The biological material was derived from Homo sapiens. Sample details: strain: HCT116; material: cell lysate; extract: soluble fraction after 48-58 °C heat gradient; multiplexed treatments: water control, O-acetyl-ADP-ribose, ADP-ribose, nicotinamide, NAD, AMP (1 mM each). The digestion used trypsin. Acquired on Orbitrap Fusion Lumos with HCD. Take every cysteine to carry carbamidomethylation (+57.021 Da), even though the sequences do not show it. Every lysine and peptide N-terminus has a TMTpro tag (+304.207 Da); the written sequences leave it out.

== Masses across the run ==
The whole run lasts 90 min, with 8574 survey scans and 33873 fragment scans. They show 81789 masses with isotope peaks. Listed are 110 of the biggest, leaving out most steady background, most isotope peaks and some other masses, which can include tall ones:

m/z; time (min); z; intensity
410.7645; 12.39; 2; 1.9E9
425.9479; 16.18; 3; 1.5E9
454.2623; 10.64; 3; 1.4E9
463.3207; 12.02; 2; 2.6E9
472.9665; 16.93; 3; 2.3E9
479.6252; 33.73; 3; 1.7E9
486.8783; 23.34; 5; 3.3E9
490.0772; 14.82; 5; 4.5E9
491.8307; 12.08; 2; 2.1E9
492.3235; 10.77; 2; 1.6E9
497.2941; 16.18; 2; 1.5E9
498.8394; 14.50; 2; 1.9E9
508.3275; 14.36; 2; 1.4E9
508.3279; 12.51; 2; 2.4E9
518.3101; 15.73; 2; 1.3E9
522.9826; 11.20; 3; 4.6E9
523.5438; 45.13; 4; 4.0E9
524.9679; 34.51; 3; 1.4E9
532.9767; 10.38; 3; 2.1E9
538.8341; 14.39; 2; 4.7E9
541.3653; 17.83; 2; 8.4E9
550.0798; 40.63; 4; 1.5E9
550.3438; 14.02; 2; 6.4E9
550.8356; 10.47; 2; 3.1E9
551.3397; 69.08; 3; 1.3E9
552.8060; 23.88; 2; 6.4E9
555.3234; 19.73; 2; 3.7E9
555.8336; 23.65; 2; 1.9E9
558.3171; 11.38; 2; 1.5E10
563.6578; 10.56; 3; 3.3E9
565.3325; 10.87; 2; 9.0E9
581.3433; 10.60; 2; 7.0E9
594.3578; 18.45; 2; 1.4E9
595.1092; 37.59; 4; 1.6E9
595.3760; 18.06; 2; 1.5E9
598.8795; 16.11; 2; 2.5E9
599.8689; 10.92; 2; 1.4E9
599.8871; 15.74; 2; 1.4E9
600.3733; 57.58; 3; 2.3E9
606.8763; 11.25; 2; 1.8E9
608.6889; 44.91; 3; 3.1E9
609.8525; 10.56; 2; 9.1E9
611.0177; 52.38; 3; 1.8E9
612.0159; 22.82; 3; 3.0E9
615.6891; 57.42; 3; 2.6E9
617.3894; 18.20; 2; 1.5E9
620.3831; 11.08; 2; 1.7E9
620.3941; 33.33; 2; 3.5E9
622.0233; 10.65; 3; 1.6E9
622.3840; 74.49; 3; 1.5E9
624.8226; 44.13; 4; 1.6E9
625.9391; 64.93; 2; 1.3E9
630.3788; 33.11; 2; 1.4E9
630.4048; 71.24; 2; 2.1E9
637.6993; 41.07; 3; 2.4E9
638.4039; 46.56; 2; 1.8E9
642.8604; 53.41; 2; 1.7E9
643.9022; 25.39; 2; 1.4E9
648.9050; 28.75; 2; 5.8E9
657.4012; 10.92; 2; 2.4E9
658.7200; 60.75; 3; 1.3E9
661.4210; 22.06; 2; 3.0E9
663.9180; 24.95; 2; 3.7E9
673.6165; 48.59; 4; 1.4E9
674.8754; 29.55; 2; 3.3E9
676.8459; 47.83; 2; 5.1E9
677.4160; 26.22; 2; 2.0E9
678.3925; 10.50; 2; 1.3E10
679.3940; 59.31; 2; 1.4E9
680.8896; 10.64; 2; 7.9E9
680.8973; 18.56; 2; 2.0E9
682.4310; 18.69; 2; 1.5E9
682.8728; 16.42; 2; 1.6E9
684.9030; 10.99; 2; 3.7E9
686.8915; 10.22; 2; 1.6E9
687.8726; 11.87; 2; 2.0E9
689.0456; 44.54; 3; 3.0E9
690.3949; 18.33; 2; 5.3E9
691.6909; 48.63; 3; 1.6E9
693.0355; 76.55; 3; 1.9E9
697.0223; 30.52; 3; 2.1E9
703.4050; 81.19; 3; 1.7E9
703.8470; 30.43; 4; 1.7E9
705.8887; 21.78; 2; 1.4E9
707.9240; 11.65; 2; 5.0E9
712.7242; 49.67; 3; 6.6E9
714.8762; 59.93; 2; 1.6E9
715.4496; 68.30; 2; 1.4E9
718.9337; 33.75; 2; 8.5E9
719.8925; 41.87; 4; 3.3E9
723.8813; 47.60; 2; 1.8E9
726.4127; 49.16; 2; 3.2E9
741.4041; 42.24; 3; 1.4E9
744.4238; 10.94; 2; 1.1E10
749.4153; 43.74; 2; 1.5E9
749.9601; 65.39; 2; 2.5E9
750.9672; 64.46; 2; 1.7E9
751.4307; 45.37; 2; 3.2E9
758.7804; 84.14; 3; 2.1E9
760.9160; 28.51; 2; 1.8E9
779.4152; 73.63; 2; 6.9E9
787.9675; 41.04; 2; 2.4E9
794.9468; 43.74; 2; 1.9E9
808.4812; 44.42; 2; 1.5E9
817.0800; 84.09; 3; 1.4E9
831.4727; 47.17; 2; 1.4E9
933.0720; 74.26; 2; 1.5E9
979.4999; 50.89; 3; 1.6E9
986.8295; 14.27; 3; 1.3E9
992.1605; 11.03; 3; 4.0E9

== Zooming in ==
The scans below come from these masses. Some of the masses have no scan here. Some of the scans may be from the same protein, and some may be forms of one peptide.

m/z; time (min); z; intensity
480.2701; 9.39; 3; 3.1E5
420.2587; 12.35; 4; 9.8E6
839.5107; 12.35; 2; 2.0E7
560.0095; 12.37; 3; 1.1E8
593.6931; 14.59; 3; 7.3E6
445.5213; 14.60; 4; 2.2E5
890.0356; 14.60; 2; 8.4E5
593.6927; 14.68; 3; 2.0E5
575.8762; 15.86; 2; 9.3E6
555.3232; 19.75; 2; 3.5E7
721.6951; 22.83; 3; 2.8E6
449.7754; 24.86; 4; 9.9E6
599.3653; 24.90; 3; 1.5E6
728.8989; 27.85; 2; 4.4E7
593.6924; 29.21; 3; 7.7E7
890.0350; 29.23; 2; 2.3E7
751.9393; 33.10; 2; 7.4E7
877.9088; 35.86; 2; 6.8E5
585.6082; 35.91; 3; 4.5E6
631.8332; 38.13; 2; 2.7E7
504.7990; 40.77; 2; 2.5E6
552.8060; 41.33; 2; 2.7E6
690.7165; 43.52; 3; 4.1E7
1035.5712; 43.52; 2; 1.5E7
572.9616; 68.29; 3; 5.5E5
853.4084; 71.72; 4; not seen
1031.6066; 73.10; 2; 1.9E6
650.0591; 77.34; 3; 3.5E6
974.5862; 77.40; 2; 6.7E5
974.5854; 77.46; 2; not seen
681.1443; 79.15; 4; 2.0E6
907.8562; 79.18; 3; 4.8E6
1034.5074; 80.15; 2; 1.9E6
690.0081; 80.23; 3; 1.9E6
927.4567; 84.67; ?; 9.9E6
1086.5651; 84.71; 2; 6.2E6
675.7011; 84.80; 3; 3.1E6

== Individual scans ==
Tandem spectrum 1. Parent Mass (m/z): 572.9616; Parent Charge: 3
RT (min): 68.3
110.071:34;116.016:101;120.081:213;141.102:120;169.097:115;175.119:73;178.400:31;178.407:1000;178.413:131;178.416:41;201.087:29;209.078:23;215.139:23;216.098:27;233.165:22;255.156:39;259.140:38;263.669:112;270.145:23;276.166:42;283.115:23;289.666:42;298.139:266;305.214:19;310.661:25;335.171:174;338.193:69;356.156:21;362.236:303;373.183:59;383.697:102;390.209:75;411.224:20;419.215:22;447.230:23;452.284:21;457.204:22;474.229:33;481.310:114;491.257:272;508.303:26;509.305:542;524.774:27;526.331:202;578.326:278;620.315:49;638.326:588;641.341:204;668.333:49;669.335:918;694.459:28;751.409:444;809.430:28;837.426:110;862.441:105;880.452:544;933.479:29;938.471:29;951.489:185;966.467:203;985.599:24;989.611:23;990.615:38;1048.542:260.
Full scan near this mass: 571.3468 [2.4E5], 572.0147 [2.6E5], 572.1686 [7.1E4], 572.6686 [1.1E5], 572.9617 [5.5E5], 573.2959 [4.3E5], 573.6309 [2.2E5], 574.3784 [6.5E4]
What each peak is: 175.119 y1; 276.166 y2; 390.209 y3; 491.257 y4; 638.326 y5; 751.409 y6; 880.452 y7; 951.489 y8; 1048.542 y9; 524.774 y9^2; 362.236 b1; 509.305 b2; 669.335 b3; 837.426 b5; 966.467 b6; 259.140 y2-NH3; 373.183 y3-NH3; 474.229 y4-NH3; 620.315 y5-H2O; 310.661 y5-H2O^2; 862.441 y7-H2O; 933.479 y8-H2O; 481.310 a2; 641.341 a3; 809.430 a5; 938.471 a6; 141.102 internal PA-CO; 169.097 internal PA; 201.087 internal AE; 216.098 internal TN; 298.139 internal PAE; 411.224 internal PAEL; 120.081 imm F; 305.214 whole tag
ID: GFCPAELFTNTR (very high, 99%)
Source protein: Luc7-like protein 3 (LUC7L3, O95232)

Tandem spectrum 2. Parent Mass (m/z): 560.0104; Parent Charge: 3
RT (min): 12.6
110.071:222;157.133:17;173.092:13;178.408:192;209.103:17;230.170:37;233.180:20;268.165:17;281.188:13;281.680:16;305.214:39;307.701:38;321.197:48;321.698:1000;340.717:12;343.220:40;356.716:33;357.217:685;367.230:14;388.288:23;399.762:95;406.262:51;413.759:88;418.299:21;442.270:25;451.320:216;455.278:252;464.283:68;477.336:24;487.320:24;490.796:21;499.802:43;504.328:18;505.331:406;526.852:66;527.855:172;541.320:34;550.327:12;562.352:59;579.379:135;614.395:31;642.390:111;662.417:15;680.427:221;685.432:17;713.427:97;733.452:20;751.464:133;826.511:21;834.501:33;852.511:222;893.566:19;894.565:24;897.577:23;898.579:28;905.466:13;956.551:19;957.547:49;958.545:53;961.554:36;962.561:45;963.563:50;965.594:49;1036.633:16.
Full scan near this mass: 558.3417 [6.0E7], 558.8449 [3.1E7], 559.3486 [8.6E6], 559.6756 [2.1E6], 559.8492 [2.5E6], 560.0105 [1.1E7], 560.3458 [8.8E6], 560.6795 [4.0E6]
What each peak is: 451.320 y1; 579.379 y2; 680.427 y3; 340.717 y3^2; 751.464 y4; 852.511 y5; 965.594 y6; 1036.633 y7; 406.262 b1; 505.331 b2; 642.390 b3; 321.698 b3^2; 713.427 b4; 357.217 b4^2; 826.511 b5; 413.759 b5^2; 464.283 b6^2; 499.802 b7^2; 550.327 b8^2; 562.352 y2-NH3; 281.680 y2-NH3^2; 662.417 y3-H2O; 733.452 y4-H2O; 367.230 y4-H2O^2; 834.501 y5-H2O; 487.320 b2-H2O; 455.278 b6-H2O^2; 490.796 b7-H2O^2; 541.320 b8-H2O^2; 477.336 a2; 614.395 a3; 685.432 a4; 173.092 internal TA; 209.103 internal HA; 110.071 imm H; 305.214 whole tag
ID: TVHAITATQK (very high, 99%)
Source protein: Glyceraldehyde-3-phosphate dehydrogenase (GAPDH, P04406)

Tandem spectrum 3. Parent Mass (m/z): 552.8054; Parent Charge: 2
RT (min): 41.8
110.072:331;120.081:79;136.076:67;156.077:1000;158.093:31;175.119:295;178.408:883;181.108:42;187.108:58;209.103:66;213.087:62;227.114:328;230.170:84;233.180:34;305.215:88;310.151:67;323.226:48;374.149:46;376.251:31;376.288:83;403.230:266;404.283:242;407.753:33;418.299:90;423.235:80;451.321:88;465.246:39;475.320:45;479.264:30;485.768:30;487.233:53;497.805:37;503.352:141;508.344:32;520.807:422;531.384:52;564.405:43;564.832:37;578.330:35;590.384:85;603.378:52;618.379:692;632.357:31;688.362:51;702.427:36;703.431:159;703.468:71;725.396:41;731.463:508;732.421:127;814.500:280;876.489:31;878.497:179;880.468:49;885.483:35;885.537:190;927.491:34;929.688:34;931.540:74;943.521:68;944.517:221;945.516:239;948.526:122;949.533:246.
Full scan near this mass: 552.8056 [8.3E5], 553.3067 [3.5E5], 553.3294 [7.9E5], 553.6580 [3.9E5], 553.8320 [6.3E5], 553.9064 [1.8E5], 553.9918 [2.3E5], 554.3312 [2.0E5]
What each peak is: 156.077 y1; 227.114 y2; 374.149 y3; 487.233 y4; 404.283 b1; 503.352 b2; 618.379 b3; 731.463 b4; 878.497 b5; 949.533 b6; 209.103 y2-H2O; 310.151 y3-CH4SO; 423.235 y4-CH4SO; 814.500 b5-CH4SO; 885.537 b6-CH4SO; 376.288 a1; 590.384 a3; 703.468 a4; 520.807 parent-CH4SO^2; 110.072 imm H; 305.215 whole tag
ID: VVDLM[Oxidation]AH (very high, 99%)
Source protein: Glyceraldehyde-3-phosphate dehydrogenase (GAPDH, P04406)

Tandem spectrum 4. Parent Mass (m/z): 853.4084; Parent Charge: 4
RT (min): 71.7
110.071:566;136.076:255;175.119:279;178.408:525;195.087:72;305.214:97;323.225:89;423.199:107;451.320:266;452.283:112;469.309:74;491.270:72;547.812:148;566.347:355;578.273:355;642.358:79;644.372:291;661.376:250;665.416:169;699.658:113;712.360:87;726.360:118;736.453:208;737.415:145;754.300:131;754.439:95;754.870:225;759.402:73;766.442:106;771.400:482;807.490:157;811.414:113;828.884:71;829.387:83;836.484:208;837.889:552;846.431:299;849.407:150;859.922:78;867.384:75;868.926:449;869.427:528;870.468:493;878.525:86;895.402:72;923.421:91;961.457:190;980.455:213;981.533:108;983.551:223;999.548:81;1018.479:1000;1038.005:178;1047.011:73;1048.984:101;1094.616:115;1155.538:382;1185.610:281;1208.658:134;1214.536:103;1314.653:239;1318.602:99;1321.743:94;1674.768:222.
What each peak is: 175.119 y1; 644.372 y5; 759.402 y6; 846.431 y7; 961.457 y8; 1018.479 y9; 1155.538 y10; 578.273 y10^2; 1318.602 y11; 1674.768 y15; 837.889 y15^2; 895.402 y16^2; 980.455 y18^2; 1048.984 y19^2; 699.658 y19^3; 1214.536 y22^2; 452.283 b1; 642.358 b2; 771.400 b3; 870.468 b4; 983.551 b5; 1185.610 b7; 1314.653 b8; 726.360 b9^2; 754.870 b10^2; 811.414 b11^2; 868.926 b12^2; 1047.011 b16^2; 828.884 y15-H2O^2; 859.922 b12-H2O^2; 1038.005 b16-H2O^2; 195.087 internal HG; 423.199 internal HGID; 110.071 imm H; 136.076 imm Y; 305.214 whole tag; 829.387 y15-H2O^2 M+1; 869.427 b12^2 M+1
ID: FW[Trp->Kynurenin]EVISDEHGIDPTGTYHGDSDLQLDR (high, 90%)
Source protein: Tubulin beta chain (TUBB, P07437)

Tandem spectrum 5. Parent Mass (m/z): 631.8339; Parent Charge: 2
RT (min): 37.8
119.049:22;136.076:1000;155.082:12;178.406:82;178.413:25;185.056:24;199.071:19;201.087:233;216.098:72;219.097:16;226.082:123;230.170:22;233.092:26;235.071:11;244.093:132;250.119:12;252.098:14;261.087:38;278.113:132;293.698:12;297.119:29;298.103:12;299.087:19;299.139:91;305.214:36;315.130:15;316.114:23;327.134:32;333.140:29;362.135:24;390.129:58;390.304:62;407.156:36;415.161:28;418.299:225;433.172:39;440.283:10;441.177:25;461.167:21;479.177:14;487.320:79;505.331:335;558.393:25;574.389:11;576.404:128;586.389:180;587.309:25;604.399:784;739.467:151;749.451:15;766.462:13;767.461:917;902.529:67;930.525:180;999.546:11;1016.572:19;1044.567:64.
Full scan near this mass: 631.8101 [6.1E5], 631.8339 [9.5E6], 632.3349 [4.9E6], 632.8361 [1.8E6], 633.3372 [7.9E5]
What each peak is: 219.097 y2; 333.140 y3; 418.299 b1; 505.331 b2; 604.399 b3; 767.461 b4; 930.525 b5; 1044.567 b6; 201.087 y2-H2O; 315.130 y3-H2O; 316.114 y3-NH3; 479.177 y4-NH3; 487.320 b2-H2O; 586.389 b3-H2O; 749.451 b4-H2O; 390.304 a1; 576.404 a3; 739.467 a4; 902.529 a5; 1016.572 a6; 216.098 internal NE-CO; 226.082 internal NE-H2O; 244.093 internal NE; 250.119 internal YN-CO; 278.113 internal YN; 299.139 internal YY-CO; 327.134 internal YY; 407.156 internal YNE; 441.177 internal YYN; 136.076 imm Y; 305.214 whole tag
ID: ISVYYNEA (very high, 99%)
Source protein: Tubulin beta chain (TUBB, P07437) (or a close relative)

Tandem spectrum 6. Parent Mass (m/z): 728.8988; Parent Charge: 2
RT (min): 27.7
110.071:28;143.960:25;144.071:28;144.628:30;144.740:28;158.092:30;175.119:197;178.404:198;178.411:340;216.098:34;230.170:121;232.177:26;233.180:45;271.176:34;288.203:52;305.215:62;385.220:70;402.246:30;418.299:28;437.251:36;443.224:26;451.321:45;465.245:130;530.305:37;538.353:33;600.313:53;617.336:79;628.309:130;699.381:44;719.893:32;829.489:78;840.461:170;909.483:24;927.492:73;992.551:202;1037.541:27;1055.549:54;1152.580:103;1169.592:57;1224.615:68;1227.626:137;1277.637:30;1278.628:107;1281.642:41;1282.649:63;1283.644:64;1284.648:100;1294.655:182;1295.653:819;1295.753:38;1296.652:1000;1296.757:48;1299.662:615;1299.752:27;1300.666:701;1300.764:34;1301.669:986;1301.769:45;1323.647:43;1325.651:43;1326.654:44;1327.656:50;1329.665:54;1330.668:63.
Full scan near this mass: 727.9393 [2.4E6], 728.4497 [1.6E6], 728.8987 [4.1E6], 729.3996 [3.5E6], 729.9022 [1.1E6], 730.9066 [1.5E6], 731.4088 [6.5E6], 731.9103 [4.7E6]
What each peak is: 175.119 y1; 288.203 y2; 402.246 y3; 530.305 y4; 617.336 y5; 829.489 y7; 992.551 y8; 465.245 b1; 628.309 b2; 840.461 b4; 927.492 b5; 1055.549 b6; 1169.592 b7; 158.092 y1-NH3; 271.176 y2-NH3; 385.220 y3-NH3; 909.483 b5-H2O; 1037.541 b6-H2O; 437.251 a1; 600.313 a2; 699.381 a3; 719.893 parent-H2O^2; 443.224 internal LSQN; 305.215 whole tag
ID: CYVLSQNLR (very high, 99%)
Source protein: Integrin alpha-6 (ITGA6, P23229)

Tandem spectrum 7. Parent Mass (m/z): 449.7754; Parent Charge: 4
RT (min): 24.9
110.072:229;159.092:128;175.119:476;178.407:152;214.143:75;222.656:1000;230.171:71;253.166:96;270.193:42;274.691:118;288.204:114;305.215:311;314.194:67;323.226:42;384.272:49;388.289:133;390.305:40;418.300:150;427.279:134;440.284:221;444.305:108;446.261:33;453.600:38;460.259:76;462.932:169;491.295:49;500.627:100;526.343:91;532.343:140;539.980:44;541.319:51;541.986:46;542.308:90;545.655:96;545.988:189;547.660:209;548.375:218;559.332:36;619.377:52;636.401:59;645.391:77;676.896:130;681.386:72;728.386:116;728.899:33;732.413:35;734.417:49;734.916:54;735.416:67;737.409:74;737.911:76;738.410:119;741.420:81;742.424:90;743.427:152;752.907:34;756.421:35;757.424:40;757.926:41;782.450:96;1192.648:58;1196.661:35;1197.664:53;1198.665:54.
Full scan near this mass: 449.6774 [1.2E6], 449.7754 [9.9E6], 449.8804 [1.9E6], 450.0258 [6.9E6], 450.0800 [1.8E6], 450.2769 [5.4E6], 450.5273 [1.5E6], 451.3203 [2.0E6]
What each peak is: 175.119 y1; 444.305 y3; 222.656 y3^2; 559.332 y4; 418.300 b1; 532.343 b2; 619.377 b3; 526.343 b4^2; 676.896 b6^2; 314.194 y2-NH3; 427.279 y3-NH3; 214.143 y3-NH3^2; 541.319 y4-H2O; 542.308 y4-NH3; 728.386 y5-NH3; 681.386 y8-NH3^2; 390.305 a1; 270.193 internal LR; 734.417 internal KWD; 159.092 imm W; 305.215 whole tag
ID: LNSKWDLRR (very high, 99%)
Source protein: T-complex protein 1 subunit theta (CCT8, P50990)

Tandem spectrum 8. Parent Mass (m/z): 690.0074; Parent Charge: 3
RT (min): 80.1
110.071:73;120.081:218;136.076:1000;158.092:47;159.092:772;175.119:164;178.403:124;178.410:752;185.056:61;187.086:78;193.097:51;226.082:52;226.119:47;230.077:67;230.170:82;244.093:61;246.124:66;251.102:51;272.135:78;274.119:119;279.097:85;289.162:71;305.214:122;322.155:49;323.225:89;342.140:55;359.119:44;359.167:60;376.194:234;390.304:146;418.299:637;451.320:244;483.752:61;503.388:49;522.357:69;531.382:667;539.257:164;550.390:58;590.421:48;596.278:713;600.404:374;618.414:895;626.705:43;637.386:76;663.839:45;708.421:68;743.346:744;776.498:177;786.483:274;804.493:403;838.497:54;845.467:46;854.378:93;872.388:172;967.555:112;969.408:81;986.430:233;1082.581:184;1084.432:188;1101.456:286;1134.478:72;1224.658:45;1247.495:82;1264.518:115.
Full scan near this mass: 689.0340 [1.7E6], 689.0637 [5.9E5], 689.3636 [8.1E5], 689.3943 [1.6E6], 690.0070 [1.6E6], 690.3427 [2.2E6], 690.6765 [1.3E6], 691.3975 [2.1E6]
What each peak is: 175.119 y1; 289.162 y2; 376.194 y3; 539.257 y4; 596.278 y5; 743.346 y6; 872.388 y7; 986.430 y8; 1101.456 y9; 1264.518 y10; 418.299 b1; 531.382 b2; 618.414 b3; 804.493 b4; 967.555 b5; 1082.581 b6; 158.092 y1-NH3; 272.135 y2-NH3; 359.167 y3-NH3; 854.378 y7-H2O; 969.408 y8-NH3; 1084.432 y9-NH3; 1247.495 y10-NH3; 600.404 b3-H2O; 786.483 b4-H2O; 390.304 a1; 503.388 a2; 590.421 a3; 776.498 a4; 226.082 internal NE-H2O; 230.077 internal DN; 244.093 internal NE; 246.124 internal SW-CO; 251.102 internal YS; 274.119 internal SW; 279.097 internal YD; 359.119 internal DNE; 120.081 imm F; 136.076 imm Y; 159.092 imm W; 305.214 whole tag
ID: LISWYDNEFGYSNR (very high, 99%)
Source protein: Glyceraldehyde-3-phosphate dehydrogenase (GAPDH, P04406)

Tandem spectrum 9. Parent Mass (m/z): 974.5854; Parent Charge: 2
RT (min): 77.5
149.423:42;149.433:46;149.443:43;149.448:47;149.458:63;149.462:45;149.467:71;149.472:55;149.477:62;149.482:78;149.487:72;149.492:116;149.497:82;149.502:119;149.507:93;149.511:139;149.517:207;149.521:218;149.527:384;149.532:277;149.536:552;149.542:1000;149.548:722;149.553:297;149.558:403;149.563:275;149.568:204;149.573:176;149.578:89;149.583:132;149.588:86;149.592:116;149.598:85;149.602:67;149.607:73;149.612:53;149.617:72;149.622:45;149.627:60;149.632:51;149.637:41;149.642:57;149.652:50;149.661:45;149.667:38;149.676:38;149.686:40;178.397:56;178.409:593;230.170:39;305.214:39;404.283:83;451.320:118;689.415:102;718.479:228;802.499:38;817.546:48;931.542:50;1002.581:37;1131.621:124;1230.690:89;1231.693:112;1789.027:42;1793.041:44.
What each peak is: 451.320 y1; 718.479 y4; 817.546 y5; 404.283 b1; 689.415 b4; 802.499 b5; 931.542 b6; 1002.581 b7; 1131.621 b8; 1230.690 b9; 305.214 whole tag; 1231.693 b9 M+1
ID: VGLDIEAEVPAVK (high, 90%)
Source protein: T-complex protein 1 subunit theta (CCT8, P50990)

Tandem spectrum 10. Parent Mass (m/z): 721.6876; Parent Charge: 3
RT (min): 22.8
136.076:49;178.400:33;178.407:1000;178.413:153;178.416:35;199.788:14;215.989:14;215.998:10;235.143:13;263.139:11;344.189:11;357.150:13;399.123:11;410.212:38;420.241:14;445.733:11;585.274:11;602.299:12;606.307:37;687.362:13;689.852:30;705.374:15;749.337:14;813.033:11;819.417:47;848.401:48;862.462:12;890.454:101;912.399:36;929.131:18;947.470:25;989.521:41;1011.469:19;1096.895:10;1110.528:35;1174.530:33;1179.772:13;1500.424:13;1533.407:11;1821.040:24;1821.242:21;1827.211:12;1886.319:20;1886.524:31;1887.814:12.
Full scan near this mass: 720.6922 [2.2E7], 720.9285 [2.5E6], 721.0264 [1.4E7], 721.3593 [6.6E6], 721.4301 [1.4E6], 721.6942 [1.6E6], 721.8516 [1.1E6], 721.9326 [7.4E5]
What each peak is: 602.299 y5; 749.337 y6; 912.399 y7; 1011.469 y8; 1174.530 y9; 420.241 b1; 606.307 b3; 705.374 b4; 819.417 b6; 890.454 b7; 989.521 b8; 585.274 y5-NH3; 848.401 y7-CH4SO; 947.470 y8-CH4SO; 1110.528 y9-CH4SO; 687.362 b4-H2O; 862.462 a7; 136.076 imm Y
ID: DGEVGGAVYVYM[Oxidation]NQQGR (very high, 99%)
Source protein: Integrin alpha-6 (ITGA6, P23229)

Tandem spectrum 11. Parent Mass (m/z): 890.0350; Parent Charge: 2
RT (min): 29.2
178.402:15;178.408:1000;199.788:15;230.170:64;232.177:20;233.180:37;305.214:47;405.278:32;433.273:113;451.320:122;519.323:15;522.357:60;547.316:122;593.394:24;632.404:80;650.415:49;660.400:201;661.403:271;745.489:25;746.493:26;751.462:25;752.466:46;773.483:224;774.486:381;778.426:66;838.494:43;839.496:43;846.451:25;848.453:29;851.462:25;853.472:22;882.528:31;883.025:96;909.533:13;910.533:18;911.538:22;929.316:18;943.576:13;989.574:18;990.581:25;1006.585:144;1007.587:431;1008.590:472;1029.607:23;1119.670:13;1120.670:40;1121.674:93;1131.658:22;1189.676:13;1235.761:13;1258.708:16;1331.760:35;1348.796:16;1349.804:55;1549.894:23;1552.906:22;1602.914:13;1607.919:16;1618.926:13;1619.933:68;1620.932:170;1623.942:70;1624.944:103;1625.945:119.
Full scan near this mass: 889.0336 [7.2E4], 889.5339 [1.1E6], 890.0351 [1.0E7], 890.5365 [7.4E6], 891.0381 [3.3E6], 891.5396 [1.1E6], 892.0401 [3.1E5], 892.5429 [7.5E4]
What each peak is: 451.320 y1; 522.357 y2; 593.394 y3; 650.415 y4; 751.462 y5; 838.494 y6; 909.533 y7; 1006.585 y8; 1119.670 y9; 433.273 b1; 547.316 b2; 660.400 b3; 773.483 b4; 405.278 a1; 519.323 a2; 632.404 a3; 745.489 a4; 305.214 whole tag; 839.496 y6 M+1
ID: QNIIPASTGAAK (very high, 99%)
Source protein: Glyceraldehyde-3-phosphate dehydrogenase (GAPDH, P04406) (or a close relative)

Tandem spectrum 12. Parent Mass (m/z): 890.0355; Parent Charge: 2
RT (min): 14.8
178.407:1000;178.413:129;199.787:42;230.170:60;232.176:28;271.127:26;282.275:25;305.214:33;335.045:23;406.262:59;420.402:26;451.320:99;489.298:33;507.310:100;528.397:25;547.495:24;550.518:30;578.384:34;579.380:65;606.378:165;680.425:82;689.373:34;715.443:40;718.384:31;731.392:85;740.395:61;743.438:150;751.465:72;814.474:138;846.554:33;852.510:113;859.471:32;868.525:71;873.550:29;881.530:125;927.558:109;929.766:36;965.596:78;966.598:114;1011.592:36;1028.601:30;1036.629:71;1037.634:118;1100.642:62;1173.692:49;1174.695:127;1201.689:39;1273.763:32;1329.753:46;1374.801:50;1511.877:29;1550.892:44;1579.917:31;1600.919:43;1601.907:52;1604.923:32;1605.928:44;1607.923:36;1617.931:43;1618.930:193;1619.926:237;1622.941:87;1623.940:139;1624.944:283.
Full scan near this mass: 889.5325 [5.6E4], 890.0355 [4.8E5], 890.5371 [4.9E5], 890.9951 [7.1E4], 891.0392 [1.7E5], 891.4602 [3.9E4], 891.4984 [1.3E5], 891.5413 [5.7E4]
Against scan 2, the neutral mass is about 101.05 Da heavier. Recurring here: that scan's b1, y1, y2, y3, y4, y5, y6 and y7. Shifted by that mass: that scan's b2 to 606.378 (b3 here), b3 to 743.438 (b4 here), b4 to 814.474 (b5 here), b5 to 927.558 (b6 here).
What each peak is: 451.320 y1; 579.380 y2; 680.425 y3; 751.465 y4; 852.510 y5; 965.596 y6; 1036.629 y7; 1173.692 y8; 406.262 b1; 507.310 b2; 606.378 b3; 743.438 b4; 814.474 b5; 927.558 b6; 1028.601 b7; 489.298 b2-H2O; 578.384 a3; 715.443 a4; 881.530 parent-NH3^2; 305.214 whole tag
ID: TTVHAITATQK (very high, 99%)
Source protein: Glyceraldehyde-3-phosphate dehydrogenase (GAPDH, P04406)

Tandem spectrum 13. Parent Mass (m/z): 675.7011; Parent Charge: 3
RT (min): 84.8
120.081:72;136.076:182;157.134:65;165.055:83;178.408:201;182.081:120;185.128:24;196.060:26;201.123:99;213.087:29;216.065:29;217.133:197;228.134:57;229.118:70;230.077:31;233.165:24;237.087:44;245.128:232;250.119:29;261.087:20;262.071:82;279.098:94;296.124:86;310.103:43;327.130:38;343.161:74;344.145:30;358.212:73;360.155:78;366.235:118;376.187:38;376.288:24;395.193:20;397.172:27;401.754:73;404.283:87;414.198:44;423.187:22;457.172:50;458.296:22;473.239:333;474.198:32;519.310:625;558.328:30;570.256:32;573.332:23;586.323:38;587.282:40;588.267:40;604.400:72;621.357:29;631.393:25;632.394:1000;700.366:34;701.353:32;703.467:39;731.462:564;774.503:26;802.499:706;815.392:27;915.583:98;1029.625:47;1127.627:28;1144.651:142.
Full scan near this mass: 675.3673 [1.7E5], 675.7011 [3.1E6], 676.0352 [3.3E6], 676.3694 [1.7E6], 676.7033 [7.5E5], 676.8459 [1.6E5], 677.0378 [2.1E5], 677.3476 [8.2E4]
What each peak is: 182.081 y1; 296.124 y2; 404.283 b1; 519.310 b2; 632.394 b3; 731.462 b4; 802.499 b5; 915.583 b6; 1029.625 b7; 1144.651 b8; 279.098 y2-NH3; 1127.627 b8-NH3; 376.288 a1; 604.400 a3; 703.467 a4; 774.503 a5; 157.134 internal AI-CO; 185.128 internal AI; 201.123 internal DI-CO; 213.087 internal DP; 217.133 internal PF-CO; 228.134 internal IN; 229.118 internal DI; 230.077 internal ND; 245.128 internal PF; 327.130 internal NDP; 343.161 internal IND; 358.212 internal PFI; 360.155 internal DPF; 376.187 internal FID; 414.198 internal AIND; 473.239 internal DPFI; 474.198 internal NDPF; 586.323 internal PFIDL; 700.366 internal PFIDLN; 120.081 imm F; 136.076 imm Y
ID: VDIVAINDPFIDLNY (very high, 99%)
Source protein: Glyceraldehyde-3-phosphate dehydrogenase (GAPDH, P04406)

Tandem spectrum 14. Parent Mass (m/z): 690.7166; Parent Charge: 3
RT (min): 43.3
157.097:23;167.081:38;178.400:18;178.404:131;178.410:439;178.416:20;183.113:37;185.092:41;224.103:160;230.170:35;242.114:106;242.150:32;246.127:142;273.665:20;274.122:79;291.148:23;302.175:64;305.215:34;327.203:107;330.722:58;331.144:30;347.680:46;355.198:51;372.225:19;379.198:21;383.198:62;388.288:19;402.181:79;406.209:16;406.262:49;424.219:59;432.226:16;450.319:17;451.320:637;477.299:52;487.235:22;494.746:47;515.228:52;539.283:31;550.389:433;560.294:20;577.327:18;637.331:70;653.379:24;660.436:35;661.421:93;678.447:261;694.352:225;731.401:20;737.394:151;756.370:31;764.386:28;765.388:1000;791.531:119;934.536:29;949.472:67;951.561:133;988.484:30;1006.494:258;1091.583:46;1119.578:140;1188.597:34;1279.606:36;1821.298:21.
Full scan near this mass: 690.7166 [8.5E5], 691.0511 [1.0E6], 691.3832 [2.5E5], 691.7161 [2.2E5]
What each peak is: 451.320 y1; 550.389 y2; 678.447 y3; 791.531 y4; 951.561 y5; 653.379 y9^2; 406.262 b1; 477.299 b2; 637.331 b3; 694.352 b4; 765.388 b5; 949.472 b7; 1006.494 b8; 1119.578 b9; 1279.606 b10; 660.436 y3-H2O; 661.421 y3-NH3; 934.536 y5-NH3; 988.484 b8-H2O; 737.394 a5; 1091.583 a9; 157.097 internal PS-CO; 167.081 internal PS-H2O; 185.092 internal PS; 224.103 internal PSG-H2O; 242.114 internal PSG; 242.150 internal LQ; 246.127 internal IC-CO; 274.122 internal IC; 331.144 internal GIC; 355.198 internal PSGI; 402.181 internal CLQ; 515.228 internal PSGIC; 305.215 whole tag
ID: TACGAPSGICLQVK (very high, 99%)
Source protein: Integrin alpha-6 (ITGA6, P23229)

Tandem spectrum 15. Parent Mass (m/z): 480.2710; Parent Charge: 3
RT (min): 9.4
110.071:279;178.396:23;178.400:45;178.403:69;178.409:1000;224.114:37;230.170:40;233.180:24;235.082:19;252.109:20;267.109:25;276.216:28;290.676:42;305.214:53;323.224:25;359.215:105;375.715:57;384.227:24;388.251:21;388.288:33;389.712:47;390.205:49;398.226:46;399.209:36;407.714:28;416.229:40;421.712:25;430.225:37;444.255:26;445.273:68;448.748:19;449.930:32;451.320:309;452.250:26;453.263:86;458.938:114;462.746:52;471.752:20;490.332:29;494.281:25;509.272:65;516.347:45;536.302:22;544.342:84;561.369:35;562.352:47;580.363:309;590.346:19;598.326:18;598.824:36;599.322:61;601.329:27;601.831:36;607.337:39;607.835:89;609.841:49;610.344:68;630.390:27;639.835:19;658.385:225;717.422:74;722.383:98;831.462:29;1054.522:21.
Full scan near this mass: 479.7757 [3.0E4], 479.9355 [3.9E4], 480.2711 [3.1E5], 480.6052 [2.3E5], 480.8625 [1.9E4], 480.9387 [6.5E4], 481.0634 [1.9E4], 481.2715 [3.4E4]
What each peak is: 451.320 y1; 580.363 y2; 717.422 y3; 359.215 y3^2; 831.462 y4; 494.281 y6^2; 452.250 b1; 509.272 b2; 722.383 b4; 430.225 b5^2; 562.352 y2-H2O; 445.273 b2-CH4SO; 544.342 b3-CH4SO; 658.385 b4-CH4SO; 421.712 b5-NH3^2; 458.938 parent-CH4SO^3; 110.071 imm H; 305.214 whole tag
ID: M[Oxidation]GVNHEK (very high, 99%)
Source protein: Glyceraldehyde-3-phosphate dehydrogenase (GAPDH, P04406)

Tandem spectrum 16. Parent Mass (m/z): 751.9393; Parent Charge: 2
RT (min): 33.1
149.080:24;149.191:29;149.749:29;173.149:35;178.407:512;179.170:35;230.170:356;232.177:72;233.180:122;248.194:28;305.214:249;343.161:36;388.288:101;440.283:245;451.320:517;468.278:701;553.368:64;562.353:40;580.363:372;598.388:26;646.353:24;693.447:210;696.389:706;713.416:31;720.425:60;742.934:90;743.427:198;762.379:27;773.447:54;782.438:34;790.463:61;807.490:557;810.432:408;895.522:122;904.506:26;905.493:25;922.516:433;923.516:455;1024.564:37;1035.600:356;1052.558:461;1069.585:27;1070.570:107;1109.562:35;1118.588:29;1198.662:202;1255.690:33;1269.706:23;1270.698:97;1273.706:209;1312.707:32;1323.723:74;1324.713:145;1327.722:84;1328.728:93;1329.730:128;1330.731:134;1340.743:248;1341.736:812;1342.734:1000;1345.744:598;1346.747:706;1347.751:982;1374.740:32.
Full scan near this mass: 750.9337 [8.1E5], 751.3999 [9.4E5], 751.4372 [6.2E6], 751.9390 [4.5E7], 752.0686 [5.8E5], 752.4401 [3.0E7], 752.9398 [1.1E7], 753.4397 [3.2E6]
What each peak is: 451.320 y1; 580.363 y2; 693.447 y3; 807.490 y4; 922.516 y5; 1035.600 y6; 468.278 b1; 696.389 b3; 810.432 b4; 923.516 b5; 1052.558 b6; 562.353 y2-H2O; 790.463 y4-NH3; 904.506 y5-H2O; 440.283 a1; 553.368 a2; 782.438 a4; 895.522 a5; 1024.564 a6; 742.934 parent-H2O^2; 743.427 parent-NH3^2; 343.161 internal IDN; 305.214 whole tag
ID: YIDNLEK (very high, 99%)
Source protein: Integrin alpha-6 (ITGA6, P23229)

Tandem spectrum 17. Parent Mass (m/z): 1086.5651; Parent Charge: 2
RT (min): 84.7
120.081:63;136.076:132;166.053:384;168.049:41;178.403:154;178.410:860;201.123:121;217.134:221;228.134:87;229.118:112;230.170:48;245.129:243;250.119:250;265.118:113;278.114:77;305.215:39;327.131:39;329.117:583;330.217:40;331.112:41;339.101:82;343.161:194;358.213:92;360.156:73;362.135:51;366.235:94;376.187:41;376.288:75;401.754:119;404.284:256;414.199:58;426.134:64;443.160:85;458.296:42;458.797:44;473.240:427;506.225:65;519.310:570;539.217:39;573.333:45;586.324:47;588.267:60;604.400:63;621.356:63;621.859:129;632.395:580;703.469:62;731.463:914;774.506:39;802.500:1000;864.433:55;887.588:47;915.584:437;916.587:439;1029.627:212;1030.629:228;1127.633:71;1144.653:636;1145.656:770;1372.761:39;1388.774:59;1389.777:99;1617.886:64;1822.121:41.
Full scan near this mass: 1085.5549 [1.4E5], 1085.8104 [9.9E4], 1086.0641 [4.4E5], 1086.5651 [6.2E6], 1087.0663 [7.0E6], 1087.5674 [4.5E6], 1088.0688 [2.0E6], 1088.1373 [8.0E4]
Relative to scan 13, this peptide measures about 147.03 Da heavier. Recurring here: that scan's b1, b2, b3, b4, b5, b6, b7 and b8. Moved by the same mass: that scan's y1 to 329.117 (y2 here), y2 to 443.160 (y3 here).
What each peak is: 166.053 y1; 329.117 y2; 443.160 y3; 404.284 b1; 519.310 b2; 632.395 b3; 731.463 b4; 802.500 b5; 915.584 b6; 1029.627 b7; 1144.653 b8; 1388.774 b10; 265.118 y2-CH4SO; 426.134 y3-NH3; 539.217 y4-NH3; 1127.633 b8-NH3; 376.288 a1; 604.400 a3; 703.469 a4; 774.506 a5; 887.588 a6; 201.123 internal DI-CO; 217.134 internal PF-CO; 228.134 internal IN; 229.118 internal DI; 245.129 internal PF; 250.119 internal NY-CO; 278.114 internal NY; 327.131 internal NDP; 343.161 internal IND; 358.213 internal PFI; 360.156 internal DPF; 376.187 internal FID; 414.199 internal AIND; 473.240 internal DPFI; 506.225 internal DLNY; 586.324 internal PFIDL; 120.081 imm F; 136.076 imm Y; 305.215 whole tag; 916.587 b6 M+1; 1030.629 b7 M+1; 1145.656 b8 M+1; 1389.777 b10 M+1
ID: VDIVAINDPFIDLNYM[Oxidation] (very high, 99%)
Source protein: Glyceraldehyde-3-phosphate dehydrogenase (GAPDH, P04406)

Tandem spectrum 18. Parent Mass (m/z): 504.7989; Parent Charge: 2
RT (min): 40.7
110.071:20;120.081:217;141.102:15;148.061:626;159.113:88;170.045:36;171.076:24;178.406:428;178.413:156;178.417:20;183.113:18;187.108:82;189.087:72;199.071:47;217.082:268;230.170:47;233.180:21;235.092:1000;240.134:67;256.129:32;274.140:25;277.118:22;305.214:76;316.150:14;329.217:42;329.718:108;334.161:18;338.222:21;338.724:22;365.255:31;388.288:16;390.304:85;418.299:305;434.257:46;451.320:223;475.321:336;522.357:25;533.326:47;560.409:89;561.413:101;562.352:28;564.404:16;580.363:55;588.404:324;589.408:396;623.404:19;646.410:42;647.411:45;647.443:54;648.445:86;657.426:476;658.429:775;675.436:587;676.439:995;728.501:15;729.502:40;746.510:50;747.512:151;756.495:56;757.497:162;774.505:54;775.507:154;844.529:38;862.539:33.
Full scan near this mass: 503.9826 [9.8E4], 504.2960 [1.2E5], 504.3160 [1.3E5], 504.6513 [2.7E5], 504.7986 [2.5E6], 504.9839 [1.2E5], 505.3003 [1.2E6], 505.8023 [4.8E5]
What each peak is: 148.061 y1; 235.092 y2; 334.161 y3; 418.299 b1; 475.321 b2; 588.404 b3; 675.436 b4; 774.505 b5; 217.082 y2-H2O; 316.150 y3-H2O; 657.426 b4-H2O; 756.495 b5-H2O; 390.304 a1; 560.409 a3; 647.443 a4; 746.510 a5; 159.113 internal SV-CO; 187.108 internal SV; 256.129 internal SVS-H2O; 274.140 internal SVS; 305.214 whole tag
ID: IGLSVSE (very high, 99%)
Source protein: T-complex protein 1 subunit theta (CCT8, P50990)

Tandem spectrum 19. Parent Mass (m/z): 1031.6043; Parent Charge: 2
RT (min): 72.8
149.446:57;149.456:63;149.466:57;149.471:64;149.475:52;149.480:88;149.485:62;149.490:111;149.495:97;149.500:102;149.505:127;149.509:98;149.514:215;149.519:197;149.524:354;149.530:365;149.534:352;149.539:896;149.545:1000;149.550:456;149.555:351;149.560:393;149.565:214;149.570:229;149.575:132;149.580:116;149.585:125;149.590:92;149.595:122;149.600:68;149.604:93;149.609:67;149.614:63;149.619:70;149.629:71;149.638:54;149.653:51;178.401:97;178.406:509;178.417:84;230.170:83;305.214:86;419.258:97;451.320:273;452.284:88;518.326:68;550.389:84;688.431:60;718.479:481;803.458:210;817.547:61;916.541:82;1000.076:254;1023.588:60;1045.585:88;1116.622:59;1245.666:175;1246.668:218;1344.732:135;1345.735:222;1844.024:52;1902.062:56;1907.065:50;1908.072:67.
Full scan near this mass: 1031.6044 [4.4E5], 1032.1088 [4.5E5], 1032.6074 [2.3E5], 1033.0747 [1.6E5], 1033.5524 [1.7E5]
Against scan 9, the neutral mass is about 114.04 Da heavier. Shared peaks include that scan's y1, y4 and y5. Moved by the same mass: that scan's b1 to 518.326 (b2 here), b4 to 803.458 (b5 here), b5 to 916.541 (b6 here), b6 to 1045.585 (b7 here), b7 to 1116.622 (b8 here).
What each peak is: 451.320 y1; 550.389 y2; 718.479 y4; 817.547 y5; 419.258 b1; 518.326 b2; 688.431 b4; 803.458 b5; 916.541 b6; 1045.585 b7; 1116.622 b8; 1245.666 b9; 1344.732 b10; 305.214 whole tag; 1246.668 b9 M+1; 1345.735 b10 M+1
ID: NVGLDIEAEVPAVK (very high, 99%)
Source protein: T-complex protein 1 subunit theta (CCT8, P50990)

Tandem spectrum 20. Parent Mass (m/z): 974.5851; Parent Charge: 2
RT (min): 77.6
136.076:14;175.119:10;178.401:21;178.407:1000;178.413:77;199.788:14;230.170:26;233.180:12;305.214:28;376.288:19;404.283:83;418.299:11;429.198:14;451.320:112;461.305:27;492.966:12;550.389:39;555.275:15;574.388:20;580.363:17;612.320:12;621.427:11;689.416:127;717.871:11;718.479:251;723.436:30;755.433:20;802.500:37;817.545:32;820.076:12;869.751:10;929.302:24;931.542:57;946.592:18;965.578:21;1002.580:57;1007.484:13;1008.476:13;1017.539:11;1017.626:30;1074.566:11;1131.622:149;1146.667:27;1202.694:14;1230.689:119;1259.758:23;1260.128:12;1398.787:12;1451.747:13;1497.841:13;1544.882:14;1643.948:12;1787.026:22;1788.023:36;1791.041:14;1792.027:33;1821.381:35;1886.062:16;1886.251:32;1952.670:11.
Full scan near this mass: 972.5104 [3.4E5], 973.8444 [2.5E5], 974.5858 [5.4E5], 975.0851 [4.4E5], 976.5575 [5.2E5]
The same precursor as scan 9 and at about the same time. Shared peaks include scan 9's b5, b6, b7, b8, b9, y1, y4 and y5.
What each peak is: 451.320 y1; 550.389 y2; 621.427 y3; 718.479 y4; 817.545 y5; 946.592 y6; 1017.626 y7; 1146.667 y8; 1259.758 y9; 1544.882 y12; 404.283 b1; 461.305 b2; 574.388 b3; 689.416 b4; 802.500 b5; 931.542 b6; 1002.580 b7; 1131.622 b8; 1230.689 b9; 1398.787 b11; 1497.841 b12; 376.288 a1; 1202.694 a9; 965.578 parent-H2O^2; 429.198 internal DIEA; 305.214 whole tag
ID: VGLDIEAEVPAVK (very high, 99%)
Source protein: T-complex protein 1 subunit theta (CCT8, P50990)

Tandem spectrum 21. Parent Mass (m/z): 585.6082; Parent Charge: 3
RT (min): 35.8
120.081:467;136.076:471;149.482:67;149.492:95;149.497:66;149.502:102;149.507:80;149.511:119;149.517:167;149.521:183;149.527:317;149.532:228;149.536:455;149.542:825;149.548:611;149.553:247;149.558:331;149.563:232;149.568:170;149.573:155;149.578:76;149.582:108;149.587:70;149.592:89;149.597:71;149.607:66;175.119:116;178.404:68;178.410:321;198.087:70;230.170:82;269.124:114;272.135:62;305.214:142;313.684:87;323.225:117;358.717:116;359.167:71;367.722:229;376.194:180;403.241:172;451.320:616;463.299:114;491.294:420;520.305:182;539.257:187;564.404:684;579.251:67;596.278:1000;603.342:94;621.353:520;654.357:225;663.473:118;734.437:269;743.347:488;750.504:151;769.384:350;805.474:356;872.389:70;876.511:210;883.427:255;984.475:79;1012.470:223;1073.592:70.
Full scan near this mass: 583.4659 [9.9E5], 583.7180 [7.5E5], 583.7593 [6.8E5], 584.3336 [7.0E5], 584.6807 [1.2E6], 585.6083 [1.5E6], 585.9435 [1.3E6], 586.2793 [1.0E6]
Against scan 8, the neutral mass is about 313.20 Da lighter. Recurring here: scan 8's y1, y3, y4, y5, y6 and y7. Moved by the same mass: that scan's b4 to 491.294 (b1 here), b5 to 654.357 (b2 here), b6 to 769.384 (b3 here).
What each peak is: 175.119 y1; 376.194 y3; 539.257 y4; 596.278 y5; 743.347 y6; 872.389 y7; 491.294 b1; 654.357 b2; 769.384 b3; 883.427 b4; 1012.470 b5; 272.135 y2-NH3; 359.167 y3-NH3; 579.251 y5-NH3; 463.299 a1; 984.475 a5; 120.081 imm F; 136.076 imm Y; 305.214 whole tag
ID: WYDNEFGYSNR (very high, 99%)
Source protein: Glyceraldehyde-3-phosphate dehydrogenase (GAPDH, P04406)

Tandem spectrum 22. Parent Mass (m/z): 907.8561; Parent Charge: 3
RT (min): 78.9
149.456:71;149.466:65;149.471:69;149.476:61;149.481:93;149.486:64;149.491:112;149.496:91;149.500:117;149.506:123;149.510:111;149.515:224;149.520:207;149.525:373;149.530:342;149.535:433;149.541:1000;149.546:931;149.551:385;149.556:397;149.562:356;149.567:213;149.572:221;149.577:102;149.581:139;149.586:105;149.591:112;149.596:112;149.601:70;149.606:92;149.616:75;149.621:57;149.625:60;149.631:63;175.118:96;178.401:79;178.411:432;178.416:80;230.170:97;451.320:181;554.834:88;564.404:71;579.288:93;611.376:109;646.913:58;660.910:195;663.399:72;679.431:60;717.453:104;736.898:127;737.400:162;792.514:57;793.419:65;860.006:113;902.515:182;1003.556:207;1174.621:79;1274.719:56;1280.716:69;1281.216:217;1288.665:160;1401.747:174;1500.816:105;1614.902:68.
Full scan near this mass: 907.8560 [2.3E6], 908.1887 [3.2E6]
What each peak is: 175.118 y1; 579.288 y4; 793.419 y6; 1003.556 y8; 1174.621 y10; 1288.665 y11; 1401.747 y12; 1500.816 y13; 554.834 b5^2; 611.376 b6^2; 660.910 b7^2; 717.453 b8^2; 860.006 b11^2
ID: AENGKLVINGNPITIFQER (high, 90%)
Source protein: Glyceraldehyde-3-phosphate dehydrogenase (GAPDH, P04406)

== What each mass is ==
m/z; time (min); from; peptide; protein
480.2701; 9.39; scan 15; M[Oxidation]GVNHEK; GAPDH
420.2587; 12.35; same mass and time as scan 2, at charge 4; TVHAITATQK; GAPDH
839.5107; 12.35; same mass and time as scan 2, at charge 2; TVHAITATQK; GAPDH
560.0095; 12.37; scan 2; TVHAITATQK; GAPDH
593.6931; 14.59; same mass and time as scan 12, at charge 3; TTVHAITATQK; GAPDH
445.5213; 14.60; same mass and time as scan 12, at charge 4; TTVHAITATQK; GAPDH
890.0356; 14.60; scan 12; TTVHAITATQK; GAPDH
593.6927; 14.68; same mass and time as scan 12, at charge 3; TTVHAITATQK; GAPDH
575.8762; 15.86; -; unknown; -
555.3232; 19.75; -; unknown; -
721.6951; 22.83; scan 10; DGEVGGAVYVYM[Oxidation]NQQGR; ITGA6
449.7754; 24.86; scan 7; LNSKWDLRR; CCT8
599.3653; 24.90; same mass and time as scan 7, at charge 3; LNSKWDLRR; CCT8
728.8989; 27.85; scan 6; CYVLSQNLR; ITGA6
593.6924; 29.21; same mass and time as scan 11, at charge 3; QNIIPASTGAAK; GAPDH (or a close relative)
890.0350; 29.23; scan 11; QNIIPASTGAAK; GAPDH (or a close relative)
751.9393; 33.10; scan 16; YIDNLEK; ITGA6
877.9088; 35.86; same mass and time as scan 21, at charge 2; WYDNEFGYSNR; GAPDH
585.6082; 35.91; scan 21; WYDNEFGYSNR; GAPDH
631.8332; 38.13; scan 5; ISVYYNEA; TUBB (or a close relative)
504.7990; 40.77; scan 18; IGLSVSE; CCT8
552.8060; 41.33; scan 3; VVDLM[Oxidation]AH; GAPDH
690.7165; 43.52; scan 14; TACGAPSGICLQVK; ITGA6
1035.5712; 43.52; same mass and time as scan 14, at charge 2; TACGAPSGICLQVK; ITGA6
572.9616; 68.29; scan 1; GFCPAELFTNTR; LUC7L3
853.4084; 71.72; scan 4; FW[Trp->Kynurenin]EVISDEHGIDPTGTYHGDSDLQLDR; TUBB
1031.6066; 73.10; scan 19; NVGLDIEAEVPAVK; CCT8
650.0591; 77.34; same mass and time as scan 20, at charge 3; VGLDIEAEVPAVK; CCT8
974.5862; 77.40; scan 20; VGLDIEAEVPAVK; CCT8
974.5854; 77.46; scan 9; VGLDIEAEVPAVK; CCT8
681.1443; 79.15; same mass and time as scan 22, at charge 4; AENGKLVINGNPITIFQER; GAPDH
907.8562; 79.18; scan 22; AENGKLVINGNPITIFQER; GAPDH
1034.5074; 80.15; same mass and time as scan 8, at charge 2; LISWYDNEFGYSNR; GAPDH
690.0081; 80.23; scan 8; LISWYDNEFGYSNR; GAPDH
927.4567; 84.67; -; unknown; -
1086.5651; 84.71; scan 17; VDIVAINDPFIDLNYM[Oxidation]; GAPDH
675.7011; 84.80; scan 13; VDIVAINDPFIDLNY; GAPDH

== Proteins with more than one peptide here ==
- Scans 2, 3, 8, 11, 12, 13, 15, 17, 21 and 22: 10 peptides of Glyceraldehyde-3-phosphate dehydrogenase (GAPDH, P04406). These scans cover residues 28-43, 62-80, 133-139, 176-186, 204-215 and 310-330 of its 335 residues. 1 of the peptides could also come from a close relative.
- Scans 4 and 5: 2 peptides of Tubulin beta chain (TUBB, P07437). These scans cover residues 20-54 of its 444 residues. 1 of the peptides could also come from a close relative.
- Scans 6, 10, 14 and 16: 4 peptides of Integrin alpha-6 (ITGA6, P23229). These scans cover residues 154-162, 383-399, 526-539 and 1110-1116 of its 1130 residues.
- Scans 7, 9, 18, 19 and 20: 4 peptides of T-complex protein 1 subunit theta (CCT8, P50990). These scans cover residues 121-127, 315-323 and 477-490 of its 548 residues.